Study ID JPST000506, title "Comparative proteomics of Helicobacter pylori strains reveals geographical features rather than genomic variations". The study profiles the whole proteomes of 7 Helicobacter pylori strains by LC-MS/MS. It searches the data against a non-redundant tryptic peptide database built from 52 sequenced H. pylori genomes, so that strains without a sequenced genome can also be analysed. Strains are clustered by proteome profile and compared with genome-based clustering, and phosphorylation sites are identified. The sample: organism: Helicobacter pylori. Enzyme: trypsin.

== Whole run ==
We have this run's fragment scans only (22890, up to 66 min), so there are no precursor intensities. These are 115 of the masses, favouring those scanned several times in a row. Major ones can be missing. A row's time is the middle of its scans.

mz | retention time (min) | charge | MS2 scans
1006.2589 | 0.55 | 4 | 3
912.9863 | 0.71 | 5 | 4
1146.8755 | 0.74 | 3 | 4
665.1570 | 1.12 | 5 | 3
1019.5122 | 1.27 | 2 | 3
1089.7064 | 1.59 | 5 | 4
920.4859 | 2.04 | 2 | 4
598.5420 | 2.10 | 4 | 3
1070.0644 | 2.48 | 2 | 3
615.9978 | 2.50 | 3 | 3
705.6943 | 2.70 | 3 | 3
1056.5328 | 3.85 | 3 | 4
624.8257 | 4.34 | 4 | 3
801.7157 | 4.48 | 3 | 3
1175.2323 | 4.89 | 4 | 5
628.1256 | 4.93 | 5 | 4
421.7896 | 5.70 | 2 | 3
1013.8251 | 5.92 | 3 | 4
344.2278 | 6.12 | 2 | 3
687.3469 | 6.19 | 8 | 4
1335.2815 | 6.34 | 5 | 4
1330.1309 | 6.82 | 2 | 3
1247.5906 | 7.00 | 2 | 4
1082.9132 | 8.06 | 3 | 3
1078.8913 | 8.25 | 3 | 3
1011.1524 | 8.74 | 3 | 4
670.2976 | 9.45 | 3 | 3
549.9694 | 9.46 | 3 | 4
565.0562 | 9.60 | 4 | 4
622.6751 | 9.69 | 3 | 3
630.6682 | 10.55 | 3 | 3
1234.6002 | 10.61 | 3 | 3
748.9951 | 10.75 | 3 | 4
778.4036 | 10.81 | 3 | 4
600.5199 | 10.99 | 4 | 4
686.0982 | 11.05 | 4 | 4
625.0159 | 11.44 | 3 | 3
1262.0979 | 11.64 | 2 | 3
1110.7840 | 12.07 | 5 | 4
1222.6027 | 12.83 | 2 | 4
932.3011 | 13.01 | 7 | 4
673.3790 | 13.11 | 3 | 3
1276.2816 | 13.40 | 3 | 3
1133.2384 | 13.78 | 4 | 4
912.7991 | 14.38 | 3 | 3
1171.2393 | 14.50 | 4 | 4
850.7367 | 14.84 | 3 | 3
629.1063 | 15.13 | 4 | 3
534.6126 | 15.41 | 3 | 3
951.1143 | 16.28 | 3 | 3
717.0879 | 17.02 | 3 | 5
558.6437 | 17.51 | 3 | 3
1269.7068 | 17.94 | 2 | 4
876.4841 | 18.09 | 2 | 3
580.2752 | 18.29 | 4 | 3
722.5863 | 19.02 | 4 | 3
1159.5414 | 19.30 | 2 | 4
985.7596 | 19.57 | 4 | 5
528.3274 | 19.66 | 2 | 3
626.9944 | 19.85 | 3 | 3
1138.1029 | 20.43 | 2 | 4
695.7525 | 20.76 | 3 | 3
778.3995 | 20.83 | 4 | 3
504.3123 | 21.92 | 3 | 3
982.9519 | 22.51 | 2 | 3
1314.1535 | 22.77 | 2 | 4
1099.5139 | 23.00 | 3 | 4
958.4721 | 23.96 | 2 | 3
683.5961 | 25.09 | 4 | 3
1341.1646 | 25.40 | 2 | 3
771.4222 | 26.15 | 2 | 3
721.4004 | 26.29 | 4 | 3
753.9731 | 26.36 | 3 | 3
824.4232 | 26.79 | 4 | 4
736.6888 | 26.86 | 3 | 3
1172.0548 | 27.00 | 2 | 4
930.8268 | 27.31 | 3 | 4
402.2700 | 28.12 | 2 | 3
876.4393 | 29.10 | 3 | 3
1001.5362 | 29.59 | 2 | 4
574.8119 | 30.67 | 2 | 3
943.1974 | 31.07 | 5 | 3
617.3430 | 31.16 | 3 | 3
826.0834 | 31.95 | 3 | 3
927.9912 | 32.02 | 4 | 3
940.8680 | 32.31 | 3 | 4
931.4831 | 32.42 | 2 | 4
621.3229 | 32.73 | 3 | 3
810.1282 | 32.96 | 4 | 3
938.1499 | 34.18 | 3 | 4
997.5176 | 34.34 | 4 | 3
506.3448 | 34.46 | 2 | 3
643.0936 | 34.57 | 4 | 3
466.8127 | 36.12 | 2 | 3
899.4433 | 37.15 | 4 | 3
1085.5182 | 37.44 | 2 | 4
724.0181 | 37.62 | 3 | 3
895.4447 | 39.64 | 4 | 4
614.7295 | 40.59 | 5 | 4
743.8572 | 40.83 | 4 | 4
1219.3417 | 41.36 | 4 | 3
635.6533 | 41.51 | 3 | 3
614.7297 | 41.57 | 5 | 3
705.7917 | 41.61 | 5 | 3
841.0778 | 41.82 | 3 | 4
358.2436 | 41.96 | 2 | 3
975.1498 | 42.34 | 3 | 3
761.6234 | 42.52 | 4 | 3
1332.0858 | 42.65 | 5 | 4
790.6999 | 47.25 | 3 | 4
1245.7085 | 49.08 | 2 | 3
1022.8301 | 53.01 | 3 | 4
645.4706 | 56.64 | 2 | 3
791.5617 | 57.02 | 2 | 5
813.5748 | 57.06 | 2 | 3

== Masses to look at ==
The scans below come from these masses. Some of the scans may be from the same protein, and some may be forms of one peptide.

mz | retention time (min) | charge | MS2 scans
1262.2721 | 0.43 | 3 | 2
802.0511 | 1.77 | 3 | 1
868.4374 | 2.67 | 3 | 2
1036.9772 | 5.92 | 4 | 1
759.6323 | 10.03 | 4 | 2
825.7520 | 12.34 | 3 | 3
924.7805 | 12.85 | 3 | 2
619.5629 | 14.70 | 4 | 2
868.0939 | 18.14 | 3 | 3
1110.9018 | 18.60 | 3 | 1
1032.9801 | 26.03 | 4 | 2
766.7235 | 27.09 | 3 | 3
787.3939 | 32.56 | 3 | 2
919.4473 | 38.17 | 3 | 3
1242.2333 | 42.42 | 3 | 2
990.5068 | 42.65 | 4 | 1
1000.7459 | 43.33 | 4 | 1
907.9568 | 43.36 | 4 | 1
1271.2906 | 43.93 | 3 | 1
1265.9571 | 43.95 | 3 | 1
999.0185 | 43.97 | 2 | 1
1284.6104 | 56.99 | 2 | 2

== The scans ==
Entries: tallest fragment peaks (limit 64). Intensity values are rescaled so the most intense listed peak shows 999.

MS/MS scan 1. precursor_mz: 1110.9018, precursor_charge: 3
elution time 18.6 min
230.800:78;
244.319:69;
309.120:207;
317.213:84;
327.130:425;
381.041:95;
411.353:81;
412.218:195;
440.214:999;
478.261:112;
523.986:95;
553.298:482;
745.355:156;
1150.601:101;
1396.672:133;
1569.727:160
Putative peptide: [Gln->pyro-Glu]-QSQIILPASLFNDPQLNTDGFQQLQTTTTK [60%]
Peaks accounted for:
ion	m/z
b3-H2O	309.12
b3	327.13
a4	412.22
b4	440.21
b5	553.30

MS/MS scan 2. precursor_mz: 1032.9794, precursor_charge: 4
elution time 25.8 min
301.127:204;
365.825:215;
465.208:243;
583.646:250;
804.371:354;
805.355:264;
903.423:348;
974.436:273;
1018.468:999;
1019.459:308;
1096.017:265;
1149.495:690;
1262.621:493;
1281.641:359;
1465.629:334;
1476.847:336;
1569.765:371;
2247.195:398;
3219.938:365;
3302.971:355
Putative peptide: YHDQFIVDMIQGGAGTSTNMNMNEVIANLALEYM[Oxidation]GHK [55%]
Peaks accounted for:
ion	m/z
b2	301.13
b6	804.37
b7	903.42
b8	1018.47
y19-NH3(2+)	1096.02
b9	1149.50
y11	1262.62

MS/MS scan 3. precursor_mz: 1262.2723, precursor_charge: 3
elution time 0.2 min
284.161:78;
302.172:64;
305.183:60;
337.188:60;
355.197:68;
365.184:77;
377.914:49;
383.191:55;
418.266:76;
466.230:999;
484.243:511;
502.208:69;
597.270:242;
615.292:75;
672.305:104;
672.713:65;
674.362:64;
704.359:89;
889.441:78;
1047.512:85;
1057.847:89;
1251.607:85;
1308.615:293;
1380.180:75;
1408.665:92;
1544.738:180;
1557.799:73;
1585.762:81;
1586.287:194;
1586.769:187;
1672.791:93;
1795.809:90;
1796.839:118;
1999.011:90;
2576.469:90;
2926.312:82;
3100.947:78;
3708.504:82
Putative peptide: [Gln->pyro-Glu]-QASITMGPSGNGGAAGAFLDAALAQHVFNSANAGNDLSAK [90%]
Peaks accounted for:
ion	m/z
internal-SIT-H2O	284.16
internal-SIT	302.17
y3	305.18
a4	355.20
b4-H2O	365.18
b4	383.19
y4	418.27
b5-H2O	466.23
b5	484.24
b6-H2O	597.27
b6	615.29
b7	672.31
y7	704.36
y9	889.44
y11	1047.51
y25(2+)	1251.61
y13	1308.62
y15	1544.74
y34(2+)	1585.76
y16	1672.79
y20	1999.01

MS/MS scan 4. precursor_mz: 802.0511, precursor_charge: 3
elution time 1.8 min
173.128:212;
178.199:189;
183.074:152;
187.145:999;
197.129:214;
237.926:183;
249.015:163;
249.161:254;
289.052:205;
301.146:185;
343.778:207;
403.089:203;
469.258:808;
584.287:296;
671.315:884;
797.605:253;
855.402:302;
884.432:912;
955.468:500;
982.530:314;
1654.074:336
Putative peptide: WDNPVLYLGYNNANVSDFFR [90%]
Peaks accounted for:
ion	m/z
internal-PV	197.13
y3	469.26
y4	584.29
y5	671.32
y7	884.43
y8	955.47

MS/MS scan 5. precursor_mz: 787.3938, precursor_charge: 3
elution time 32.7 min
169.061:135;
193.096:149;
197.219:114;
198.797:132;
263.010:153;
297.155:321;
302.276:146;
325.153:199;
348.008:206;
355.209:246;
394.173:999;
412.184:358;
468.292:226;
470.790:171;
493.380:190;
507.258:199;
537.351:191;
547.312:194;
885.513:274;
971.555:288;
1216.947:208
Putative peptide: AN[Ammonia-loss]GVSLIFC[Carbamidomethyl]EEDAYLNILHAK [40%]
Peaks accounted for:
ion	m/z
b2	169.06
a4	297.16
b4	325.15
y3	355.21
b5-H2O	394.17
b5	412.18
y4	468.29
b6-H2O	507.26
y8	971.56

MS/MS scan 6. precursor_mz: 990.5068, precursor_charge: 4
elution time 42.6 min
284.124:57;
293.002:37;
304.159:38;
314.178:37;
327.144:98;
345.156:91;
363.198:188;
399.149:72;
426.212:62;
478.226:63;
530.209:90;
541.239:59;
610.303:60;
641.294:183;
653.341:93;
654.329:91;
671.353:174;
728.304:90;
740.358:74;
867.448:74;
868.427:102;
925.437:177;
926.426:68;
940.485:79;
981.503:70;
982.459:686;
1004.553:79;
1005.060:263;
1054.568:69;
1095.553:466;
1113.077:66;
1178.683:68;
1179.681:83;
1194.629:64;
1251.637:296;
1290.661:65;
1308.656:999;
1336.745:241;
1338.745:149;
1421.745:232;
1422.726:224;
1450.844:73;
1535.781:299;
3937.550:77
Putative peptide: none found
A peptide near this m/z would explain some peaks: GWTVNLGGVLGGQVYDSTR (2+), giving b3 345.16, y3 363.20, y4 478.23, b6 671.35, y6 740.36, y8 925.44, y9 982.46, b11 1054.57, y12 1251.64, y13 1308.66, y14 1421.75, y15 1535.78

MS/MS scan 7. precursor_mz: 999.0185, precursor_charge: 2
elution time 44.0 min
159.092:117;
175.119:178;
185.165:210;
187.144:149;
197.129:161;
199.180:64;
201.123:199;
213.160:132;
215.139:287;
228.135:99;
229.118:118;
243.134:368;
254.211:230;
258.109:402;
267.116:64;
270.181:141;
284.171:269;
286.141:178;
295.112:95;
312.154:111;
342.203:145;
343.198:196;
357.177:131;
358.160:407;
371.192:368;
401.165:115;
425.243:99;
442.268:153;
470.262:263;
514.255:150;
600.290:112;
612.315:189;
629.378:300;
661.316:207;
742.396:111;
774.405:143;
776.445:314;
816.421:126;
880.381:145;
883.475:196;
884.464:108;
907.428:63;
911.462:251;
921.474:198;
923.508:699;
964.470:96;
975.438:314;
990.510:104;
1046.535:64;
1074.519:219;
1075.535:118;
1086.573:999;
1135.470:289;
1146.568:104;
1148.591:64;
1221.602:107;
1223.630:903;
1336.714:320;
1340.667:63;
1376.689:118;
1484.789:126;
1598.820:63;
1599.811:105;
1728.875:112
Putative peptide: GVIEDFLHYFFGGVQLR [99%]
Peaks accounted for:
ion	m/z
y1	175.12
internal-VI-CO	185.17
internal-VI	213.16
internal-IE-CO	215.14
internal-VQ	228.14
internal-IE	243.13
b3	270.18
internal-VIE	342.20
internal-IED	358.16
b5	514.26
y10(2+)	612.32
y6	629.38
b6	661.32
y12(2+)	742.40
b7	774.41
y7	776.45
b8	911.46
y8	923.51
precursor-NH3(2+)	990.51
a9	1046.54
b9	1074.52
y9	1086.57
b10	1221.60
y10	1223.63
y11	1336.71
y13	1598.82
y13 iso1	1599.81

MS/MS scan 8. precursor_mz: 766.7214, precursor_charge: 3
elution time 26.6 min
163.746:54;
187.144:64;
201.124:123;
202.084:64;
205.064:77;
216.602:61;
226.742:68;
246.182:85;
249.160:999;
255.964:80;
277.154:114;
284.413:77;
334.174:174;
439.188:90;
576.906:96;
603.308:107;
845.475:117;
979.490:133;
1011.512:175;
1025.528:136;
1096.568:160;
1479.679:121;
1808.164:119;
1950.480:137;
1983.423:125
Putative peptide: LYGM[Oxidation]VTLDQIHEIM[Oxidation]QTFVK [60%]
Peaks accounted for:
ion	m/z
internal-VT	201.12
internal-GM[Oxidation]	205.06
y2	246.18
a2	249.16
b2	277.15
b3	334.17
y8	1011.51

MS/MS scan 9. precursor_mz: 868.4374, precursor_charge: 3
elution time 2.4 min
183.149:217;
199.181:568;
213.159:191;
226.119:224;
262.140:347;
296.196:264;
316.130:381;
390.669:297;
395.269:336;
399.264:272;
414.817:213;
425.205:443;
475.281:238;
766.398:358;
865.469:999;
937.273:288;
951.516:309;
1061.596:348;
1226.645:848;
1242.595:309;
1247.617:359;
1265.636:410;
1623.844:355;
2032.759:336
Putative peptide: unassigned

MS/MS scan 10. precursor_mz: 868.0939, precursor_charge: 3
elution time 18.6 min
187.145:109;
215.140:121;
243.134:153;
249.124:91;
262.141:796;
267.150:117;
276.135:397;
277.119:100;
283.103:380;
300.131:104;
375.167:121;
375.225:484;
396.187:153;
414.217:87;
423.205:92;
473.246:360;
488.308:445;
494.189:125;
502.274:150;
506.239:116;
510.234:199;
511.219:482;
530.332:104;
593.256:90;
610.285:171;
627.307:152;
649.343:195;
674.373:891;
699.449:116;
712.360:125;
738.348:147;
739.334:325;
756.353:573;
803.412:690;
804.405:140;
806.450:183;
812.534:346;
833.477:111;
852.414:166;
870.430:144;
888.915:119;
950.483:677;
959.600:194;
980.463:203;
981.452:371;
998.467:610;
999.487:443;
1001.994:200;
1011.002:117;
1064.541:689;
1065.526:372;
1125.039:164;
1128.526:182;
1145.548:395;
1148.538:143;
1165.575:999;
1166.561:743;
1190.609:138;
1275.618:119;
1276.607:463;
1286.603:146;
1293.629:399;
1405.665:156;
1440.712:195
Putative peptide: QGNLEVELEFFQTNFEGEIIDK isolated at M+3 [95%]
Peaks accounted for:
ion	m/z
internal-LE-CO	215.14
internal-LE	243.13
internal-EF-CO	249.12
y2	262.14
internal-FQ	276.14
internal-EF	277.12
b3-NH3	283.10
b3	300.13
y3	375.23
b4-NH3	396.19
internal-FFQ	423.21
y4	488.31
y6	674.37
y7	803.41
y8	950.48
y9	1064.54
y10-NH3	1148.54
y10	1165.58
y11-H2O	1275.62
y11-NH3	1276.61
y11	1293.63
y12	1440.71

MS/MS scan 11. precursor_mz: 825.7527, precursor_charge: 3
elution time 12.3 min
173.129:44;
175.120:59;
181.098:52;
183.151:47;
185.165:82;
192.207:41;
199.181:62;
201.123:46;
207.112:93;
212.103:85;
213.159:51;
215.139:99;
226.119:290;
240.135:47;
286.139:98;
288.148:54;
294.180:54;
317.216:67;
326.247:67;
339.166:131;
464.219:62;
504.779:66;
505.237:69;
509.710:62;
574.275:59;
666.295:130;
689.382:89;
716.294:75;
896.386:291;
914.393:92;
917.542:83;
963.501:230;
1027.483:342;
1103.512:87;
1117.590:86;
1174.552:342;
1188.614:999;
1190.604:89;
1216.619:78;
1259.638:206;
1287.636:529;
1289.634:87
Putative peptide: RDNDNTPTLFLPQIALMAMGEK [90%]
Peaks accounted for:
ion	m/z
internal-TL	215.14
internal-PQ	226.12
y4	464.22
b9-H2O(2+)	505.24
y6	666.30
b6	716.29
b8-H2O	896.39
b8	914.39
y9	963.50
b9	1027.48
b10	1174.55
y11	1188.61
a11	1259.64
b11	1287.64

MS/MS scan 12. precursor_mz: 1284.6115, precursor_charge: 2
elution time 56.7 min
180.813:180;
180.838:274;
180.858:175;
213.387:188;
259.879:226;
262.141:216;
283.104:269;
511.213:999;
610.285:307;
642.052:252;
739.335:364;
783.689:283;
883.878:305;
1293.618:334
Putative peptide: [Gln->pyro-Glu]-QGNLDVELEFFQTNFEGEIIDK [90%]
Peaks accounted for:
ion	m/z
y2	262.14
b3	283.10
b5	511.21
b6	610.29
b7	739.34
y11	1293.62

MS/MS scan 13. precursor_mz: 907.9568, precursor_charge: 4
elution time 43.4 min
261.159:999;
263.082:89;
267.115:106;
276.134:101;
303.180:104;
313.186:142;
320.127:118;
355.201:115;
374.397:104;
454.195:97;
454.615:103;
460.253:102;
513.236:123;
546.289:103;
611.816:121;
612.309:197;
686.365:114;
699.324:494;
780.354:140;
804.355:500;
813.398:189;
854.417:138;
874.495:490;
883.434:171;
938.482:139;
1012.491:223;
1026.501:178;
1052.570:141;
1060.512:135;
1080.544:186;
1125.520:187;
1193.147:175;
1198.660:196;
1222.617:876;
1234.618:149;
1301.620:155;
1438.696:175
Putative peptide: LFLQASTQIAMTSHNLSALYDTPLEAIWHDNK [60%]
Peaks accounted for:
ion	m/z
b2	261.16
internal-LQA	313.19
internal-MTS	320.13
internal-FLQA	460.25
y4	513.24
y10(2+)	611.82
y5	699.32
b15-H2O(2+)	813.40
y7	883.43
y8	1012.49
y10	1222.62
y12	1438.70

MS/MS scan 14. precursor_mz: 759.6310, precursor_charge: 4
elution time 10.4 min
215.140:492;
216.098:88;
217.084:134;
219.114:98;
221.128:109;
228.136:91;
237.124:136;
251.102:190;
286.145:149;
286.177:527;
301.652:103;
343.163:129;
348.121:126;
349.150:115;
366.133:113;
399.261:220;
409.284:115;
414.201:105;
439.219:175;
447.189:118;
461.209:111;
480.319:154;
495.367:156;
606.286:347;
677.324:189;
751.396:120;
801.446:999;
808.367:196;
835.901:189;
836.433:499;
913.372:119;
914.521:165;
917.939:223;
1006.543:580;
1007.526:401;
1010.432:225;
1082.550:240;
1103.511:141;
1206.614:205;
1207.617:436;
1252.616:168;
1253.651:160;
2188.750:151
Putative peptide: no confident match

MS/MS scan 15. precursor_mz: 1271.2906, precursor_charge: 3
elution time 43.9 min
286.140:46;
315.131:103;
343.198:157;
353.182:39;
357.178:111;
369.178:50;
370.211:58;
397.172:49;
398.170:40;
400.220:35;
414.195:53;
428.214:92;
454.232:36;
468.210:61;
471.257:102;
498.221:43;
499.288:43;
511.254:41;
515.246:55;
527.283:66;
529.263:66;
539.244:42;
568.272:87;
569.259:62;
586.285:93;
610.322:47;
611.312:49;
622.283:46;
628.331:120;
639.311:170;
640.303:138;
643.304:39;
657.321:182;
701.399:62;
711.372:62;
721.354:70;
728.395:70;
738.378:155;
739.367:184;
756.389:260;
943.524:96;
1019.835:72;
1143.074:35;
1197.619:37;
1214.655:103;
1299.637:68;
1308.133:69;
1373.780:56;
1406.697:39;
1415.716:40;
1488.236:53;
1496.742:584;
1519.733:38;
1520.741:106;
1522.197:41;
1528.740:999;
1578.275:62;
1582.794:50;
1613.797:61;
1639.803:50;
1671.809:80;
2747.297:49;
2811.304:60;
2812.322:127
Putative peptide: TQLQDAVPMTLGQEFETYALM[Oxidation]VDRDIEQVLDAR [45%] / TQLQDAVPM[Oxidation]TLGQEFETYALMVDRDIEQVLDAR [45%]
These differ only in where the modification sits.
Peaks accounted for (first sequence):
ion	m/z
internal-DAV	286.14
internal-QDA	315.13
b3	343.20
internal-LQD	357.18
internal-QLQ	370.21
internal-TLGQ	400.22
internal-LQDA	428.21
b4-NH3	454.23
b4	471.26
b5-H2O	568.27
b5-NH3	569.26
b5	586.29
b6-H2O	639.31
b6	657.32
y6	701.40
a7	728.40
b7-H2O	738.38
b7-NH3	739.37
b7	756.39
y8	943.52
y10-NH3	1197.62
y10	1214.66
y26-CH4SO(2+)	1496.74
y26-H2O(2+)	1519.73
y26(2+)	1528.74
y27(2+)	1578.28
y28(2+)	1613.80

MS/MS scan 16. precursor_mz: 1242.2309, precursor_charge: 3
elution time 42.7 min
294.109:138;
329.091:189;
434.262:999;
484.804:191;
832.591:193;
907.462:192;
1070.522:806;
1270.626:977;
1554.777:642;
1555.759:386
Putative peptide: QC[Carbamidomethyl]GATTSGATTAAATSNSPC[Carbamidomethyl]FQGNLSLYNEMVSSIK [60%]
Peaks accounted for:
ion	m/z
b3-NH3	329.09
y4	434.26
y8	907.46
y9	1070.52
y11	1270.63
y14	1554.78

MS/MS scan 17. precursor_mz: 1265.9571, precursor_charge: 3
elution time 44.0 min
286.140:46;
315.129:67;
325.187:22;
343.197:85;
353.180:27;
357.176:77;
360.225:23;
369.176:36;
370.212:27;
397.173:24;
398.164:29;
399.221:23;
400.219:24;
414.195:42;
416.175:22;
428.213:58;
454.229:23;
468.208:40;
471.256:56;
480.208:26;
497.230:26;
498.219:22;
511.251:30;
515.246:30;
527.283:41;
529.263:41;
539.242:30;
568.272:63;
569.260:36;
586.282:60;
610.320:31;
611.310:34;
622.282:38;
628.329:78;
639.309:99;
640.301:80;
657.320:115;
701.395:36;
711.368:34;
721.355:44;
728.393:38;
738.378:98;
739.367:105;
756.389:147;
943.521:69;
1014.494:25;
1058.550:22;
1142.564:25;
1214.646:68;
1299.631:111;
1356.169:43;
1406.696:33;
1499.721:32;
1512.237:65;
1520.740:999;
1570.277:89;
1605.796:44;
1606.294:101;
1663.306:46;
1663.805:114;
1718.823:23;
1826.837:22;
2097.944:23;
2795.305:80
Putative peptide: TQLQDAVPMTLGQEFETYALMVDRDIEQVLDAR [85%]
Peaks accounted for:
ion	m/z
internal-DAV	286.14
internal-QDA	315.13
b3-H2O	325.19
b3	343.20
internal-LQD	357.18
internal-VLDA	399.22
internal-TLGQ	400.22
internal-QDAV	414.20
internal-LQDA	428.21
b4-NH3	454.23
b4	471.26
b5-H2O	568.27
b5-NH3	569.26
b5	586.28
b6-H2O	639.31
b6	657.32
y6	701.40
a7	728.39
b7-H2O	738.38
b7-NH3	739.37
b7	756.39
y8	943.52
y9	1058.55
y19(2+)	1142.56
y10	1214.65
y22(2+)	1299.63
y23(2+)	1356.17
y24(2+)	1406.70
y26-NH3(2+)	1512.24
y26(2+)	1520.74
y27(2+)	1570.28
y28(2+)	1605.80
y28(2+) iso1	1606.29
y29(2+)	1663.31
y29(2+) iso1	1663.81
y30-NH3(2+)	1718.82

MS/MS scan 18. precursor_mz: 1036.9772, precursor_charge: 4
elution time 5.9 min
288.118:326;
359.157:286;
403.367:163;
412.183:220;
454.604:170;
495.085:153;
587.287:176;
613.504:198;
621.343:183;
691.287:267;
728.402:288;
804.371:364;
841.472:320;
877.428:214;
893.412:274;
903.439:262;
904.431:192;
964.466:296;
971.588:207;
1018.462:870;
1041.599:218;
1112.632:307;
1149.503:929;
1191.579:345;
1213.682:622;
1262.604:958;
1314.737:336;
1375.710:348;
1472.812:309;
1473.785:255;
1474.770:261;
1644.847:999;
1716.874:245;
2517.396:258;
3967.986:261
Putative peptide: YHDQFIVDMIQGGAGTSTNMNM[Oxidation]NEVIANLALEYM[Oxidation]GHK [45%] / YHDQFIVDMIQGGAGTSTNM[Oxidation]NMNEVIANLALEYM[Oxidation]GHK [45%]
These differ only in where the modification sits.
Peaks accounted for (first sequence):
ion	m/z
y10-H2O(2+)	587.29
b5	691.29
b6	804.37
y7	893.41
b7	903.44
y8	964.47
b8	1018.46
b9	1149.50
y10	1191.58
b10	1262.60
y12	1375.71
y13	1474.77

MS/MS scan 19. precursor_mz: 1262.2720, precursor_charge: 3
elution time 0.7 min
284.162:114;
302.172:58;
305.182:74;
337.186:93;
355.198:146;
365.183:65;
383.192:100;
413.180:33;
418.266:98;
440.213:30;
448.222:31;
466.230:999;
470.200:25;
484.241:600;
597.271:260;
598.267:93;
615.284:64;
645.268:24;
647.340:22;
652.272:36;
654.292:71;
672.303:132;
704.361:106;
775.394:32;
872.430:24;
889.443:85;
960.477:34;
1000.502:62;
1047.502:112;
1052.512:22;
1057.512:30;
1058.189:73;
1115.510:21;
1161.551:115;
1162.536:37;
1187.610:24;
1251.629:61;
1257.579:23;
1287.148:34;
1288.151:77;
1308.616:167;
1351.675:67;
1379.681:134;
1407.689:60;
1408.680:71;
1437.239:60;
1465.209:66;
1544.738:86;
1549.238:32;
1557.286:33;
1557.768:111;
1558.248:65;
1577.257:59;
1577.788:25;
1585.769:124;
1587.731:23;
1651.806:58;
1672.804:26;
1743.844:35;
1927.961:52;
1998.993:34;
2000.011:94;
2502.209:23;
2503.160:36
Same precursor as scan 3. Recurring here: that scan's y9, y11, y13, y15, y16, y20, y25(2+) and y34(2+).
Putative peptide: [Gln->pyro-Glu]-QASITMGPSGNGGAAGAFLDAALAQHVFNSANAGNDLSAK [99%]
Peaks accounted for:
ion	m/z
internal-SIT-H2O	284.16
internal-SIT	302.17
y3	305.18
a4	355.20
b4-H2O	365.18
b4	383.19
internal-PSGNG	413.18
y4	418.27
internal-VFNS	448.22
b5-H2O	466.23
internal-PSGNGG	470.20
b5	484.24
b6-H2O	597.27
b6	615.28
y6	647.34
b7-H2O	654.29
b7	672.30
y7	704.36
y8	775.39
y17(2+)	872.43
y9	889.44
y10	960.48
y11	1047.50
y21(2+)	1057.51
y12	1161.55
y23(2+)	1187.61
y25(2+)	1251.63
y26(2+)	1287.15
y13	1308.62
y29(2+)	1379.68
y14	1407.69
y31(2+)	1465.21
y15	1544.74
y33(2+)	1557.29
y34-NH3(2+)	1577.26
y34(2+)	1585.77
y16	1672.80
y17	1743.84
y19	1927.96
y20	1998.99
y25	2502.21

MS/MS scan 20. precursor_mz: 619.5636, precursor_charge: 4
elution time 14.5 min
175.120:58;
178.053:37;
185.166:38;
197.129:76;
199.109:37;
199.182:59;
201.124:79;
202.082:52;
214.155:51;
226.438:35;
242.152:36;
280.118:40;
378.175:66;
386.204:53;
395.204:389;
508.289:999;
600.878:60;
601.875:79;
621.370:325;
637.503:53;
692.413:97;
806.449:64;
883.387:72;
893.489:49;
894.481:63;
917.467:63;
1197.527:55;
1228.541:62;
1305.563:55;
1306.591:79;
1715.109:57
Putative peptide: QIDADFDRVDFFISNAIIYGR [90%]
Peaks accounted for:
ion	m/z
y1	175.12
internal-IS	201.12
internal-SN	202.08
a2	214.16
b2	242.15
y3-NH3	378.18
internal-ISNA	386.20
y3	395.20
y4	508.29
y5	621.37
y6	692.41
y7	806.45
y8	893.49
b11-NH3	1305.56

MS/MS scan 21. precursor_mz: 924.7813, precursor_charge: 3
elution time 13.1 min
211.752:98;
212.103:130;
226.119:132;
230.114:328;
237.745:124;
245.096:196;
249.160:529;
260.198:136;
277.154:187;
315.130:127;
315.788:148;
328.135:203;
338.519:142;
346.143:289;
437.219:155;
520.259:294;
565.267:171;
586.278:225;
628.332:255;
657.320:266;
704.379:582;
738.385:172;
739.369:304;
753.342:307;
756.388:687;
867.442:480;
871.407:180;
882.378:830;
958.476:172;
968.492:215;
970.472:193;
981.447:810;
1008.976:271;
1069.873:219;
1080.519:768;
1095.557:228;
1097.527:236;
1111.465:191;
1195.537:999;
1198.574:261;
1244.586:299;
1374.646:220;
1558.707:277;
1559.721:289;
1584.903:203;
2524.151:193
Compared with scan 17, the neutral mass is about 1023.53 Da lighter. The peaks in common include that scan's b5, b6 and b7. Shifted by that mass, divided by the ion's charge: that scan's y26(2+) to 1008.98 (y17(2+) here).
Putative peptide: TQLQDAVPM[Oxidation]TLGQEFETYALMVDR [90%]
Peaks accounted for:
ion	m/z
b2-H2O	212.10
b2	230.11
internal-PM[Oxidation]	245.10
internal-QDA	315.13
internal-PM[Oxidation]T-H2O	328.14
internal-PM[Oxidation]T	346.14
y4	520.26
b5	586.28
b6	657.32
y6	704.38
b7-H2O	738.39
b7-NH3	739.37
b7	756.39
y7	867.44
y8	968.49
y17(2+)	1008.98
y9-NH3	1080.52
y9	1097.53
y10	1244.59
y13	1558.71
y13 iso1	1559.72

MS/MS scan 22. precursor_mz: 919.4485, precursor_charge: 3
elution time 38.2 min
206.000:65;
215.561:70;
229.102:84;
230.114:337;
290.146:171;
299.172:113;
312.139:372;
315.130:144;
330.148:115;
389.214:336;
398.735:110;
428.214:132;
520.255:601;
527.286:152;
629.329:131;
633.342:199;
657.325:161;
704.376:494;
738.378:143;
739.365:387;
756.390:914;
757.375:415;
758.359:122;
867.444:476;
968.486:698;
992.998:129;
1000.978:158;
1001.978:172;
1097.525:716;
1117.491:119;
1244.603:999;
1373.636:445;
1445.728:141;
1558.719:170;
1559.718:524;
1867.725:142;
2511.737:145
Against scan 21, this peptide measures about 16.00 Da lighter. Shared peaks include scan 21's b7, y4, y6, y7, y8, y9, y10 and y13. Shifted by that mass, divided by the ion's charge: that scan's y17(2+) to 1000.98.
Putative peptide: TQLQDAVPMTLGQEFETYALMVDR [99%]
Peaks accounted for:
ion	m/z
internal-PM	229.10
b2	230.11
y2	290.15
internal-LGQ	299.17
internal-PMT-H2O	312.14
internal-QDA	315.13
internal-PMT	330.15
y3	389.21
internal-LQDA	428.21
y4	520.26
a6	629.33
y5	633.34
b6	657.33
y6	704.38
b7-H2O	738.38
b7-NH3	739.37
b7	756.39
y7	867.44
y8	968.49
y17(2+)	1000.98
y9	1097.53
y10	1244.60
y11	1373.64
y13	1558.72

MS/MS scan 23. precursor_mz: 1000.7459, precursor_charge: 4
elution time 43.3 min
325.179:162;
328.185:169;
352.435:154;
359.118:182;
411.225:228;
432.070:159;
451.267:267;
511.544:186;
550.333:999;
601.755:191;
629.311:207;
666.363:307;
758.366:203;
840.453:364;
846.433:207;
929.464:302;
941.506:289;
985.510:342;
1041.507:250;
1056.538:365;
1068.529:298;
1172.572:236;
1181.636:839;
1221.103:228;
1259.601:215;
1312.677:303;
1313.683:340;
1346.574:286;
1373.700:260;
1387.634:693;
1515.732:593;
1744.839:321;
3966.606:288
Putative peptide: VIDENIRPMLMMDGGDLEILDIKESDDYIDVYIR isolated at M+1 [90%]
Peaks accounted for:
ion	m/z
b3	328.19
internal-DEN	359.12
y3	451.27
y4	550.33
y12(2+)	758.37
b7	840.45
y7	941.51
y16(2+)	985.51
y17-NH3(2+)	1041.51
y8	1056.54
b10	1181.64
y21(2+)	1221.10
b11	1312.68
b11 iso1	1313.68
y11	1387.63
y12	1515.73

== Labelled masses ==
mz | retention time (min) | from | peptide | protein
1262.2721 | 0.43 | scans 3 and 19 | [Gln->pyro-Glu]-QASITMGPSGNGGAAGAFLDAALAQHVFNSANAGNDLSAK | alpB
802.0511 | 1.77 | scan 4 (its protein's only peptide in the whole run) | WDNPVLYLGYNNANVSDFFR | Outer membrane protein HefG (A0AB73RCA1) (rests on one peptide)
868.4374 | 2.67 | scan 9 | unknown | -
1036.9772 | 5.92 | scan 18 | YHDQFIVDMIQGGAGTSTNMNM[Oxidation]NEVIANLALEYM[Oxidation]GHK (site uncertain) | a variant or close relative of aspA
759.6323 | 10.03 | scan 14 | unknown | -
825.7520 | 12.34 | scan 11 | RDNDNTPTLFLPQIALMAMGEK | DUF5644 domain-containing protein (A0ABD7CCE0)
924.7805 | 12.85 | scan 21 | TQLQDAVPM[Oxidation]TLGQEFETYALMVDR | aspA
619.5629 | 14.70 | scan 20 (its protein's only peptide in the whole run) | QIDADFDRVDFFISNAIIYGR | Enoyl-ACP reductase (A0A1Q4N084) (rests on one peptide)
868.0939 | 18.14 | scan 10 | QGNLEVELEFFQTNFEGEIIDK isolated at M+3 | a variant or close relative of aroQ
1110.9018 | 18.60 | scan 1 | [Gln->pyro-Glu]-QSQIILPASLFNDPQLNTDGFQQLQTTTTK (uncertain) | Outer membrane beta-barrel protein (A0AAW9KFN2), if the peptide is right
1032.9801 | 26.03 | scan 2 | YHDQFIVDMIQGGAGTSTNMNMNEVIANLALEYM[Oxidation]GHK (uncertain) | a variant or close relative of aspA, if the peptide is right
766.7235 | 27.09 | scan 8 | LYGM[Oxidation]VTLDQIHEIM[Oxidation]QTFVK (uncertain) | aroQ, if the peptide is right
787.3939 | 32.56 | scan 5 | AN[Ammonia-loss]GVSLIFC[Carbamidomethyl]EEDAYLNILHAK (only a guess) | DUF5644 domain-containing protein (A0ABD7CCE0), if the peptide is right
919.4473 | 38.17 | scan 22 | TQLQDAVPMTLGQEFETYALMVDR | aspA
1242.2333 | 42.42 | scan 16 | QC[Carbamidomethyl]GATTSGATTAAATSNSPC[Carbamidomethyl]FQGNLSLYNEMVSSIK (uncertain) | a variant or close relative of alpB, if the peptide is right
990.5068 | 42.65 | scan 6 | unknown | -
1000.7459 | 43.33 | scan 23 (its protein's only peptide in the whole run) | VIDENIRPMLMMDGGDLEILDIKESDDYIDVYIR isolated at M+1 | Nitrogen fixation protein NifU (A0AAC8MZG5) (rests on one peptide)
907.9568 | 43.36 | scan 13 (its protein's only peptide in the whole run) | LFLQASTQIAMTSHNLSALYDTPLEAIWHDNK (uncertain) | a variant or close relative of HP_0888, if the peptide is right (rests on one peptide)
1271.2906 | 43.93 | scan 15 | TQLQDAVPMTLGQEFETYALM[Oxidation]VDRDIEQVLDAR (site uncertain) | aspA
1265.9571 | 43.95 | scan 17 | TQLQDAVPMTLGQEFETYALMVDRDIEQVLDAR | aspA
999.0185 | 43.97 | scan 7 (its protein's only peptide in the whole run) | GVIEDFLHYFFGGVQLR | a variant or close relative of pheS (rests on one peptide)
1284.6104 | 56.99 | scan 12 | [Gln->pyro-Glu]-QGNLDVELEFFQTNFEGEIIDK | aroQ

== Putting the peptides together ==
- Scans 10 and 12: 2 peptides of 3-dehydroquinate dehydratase (aroQ, Q48255) or of its close relatives. Scan 8 may belong here too.
- Scans 15, 17, 18, 21 and 22: 3 peptides of Aspartate ammonia-lyase (aspA, P56149) or of its close relatives. Scan 2 may belong here too.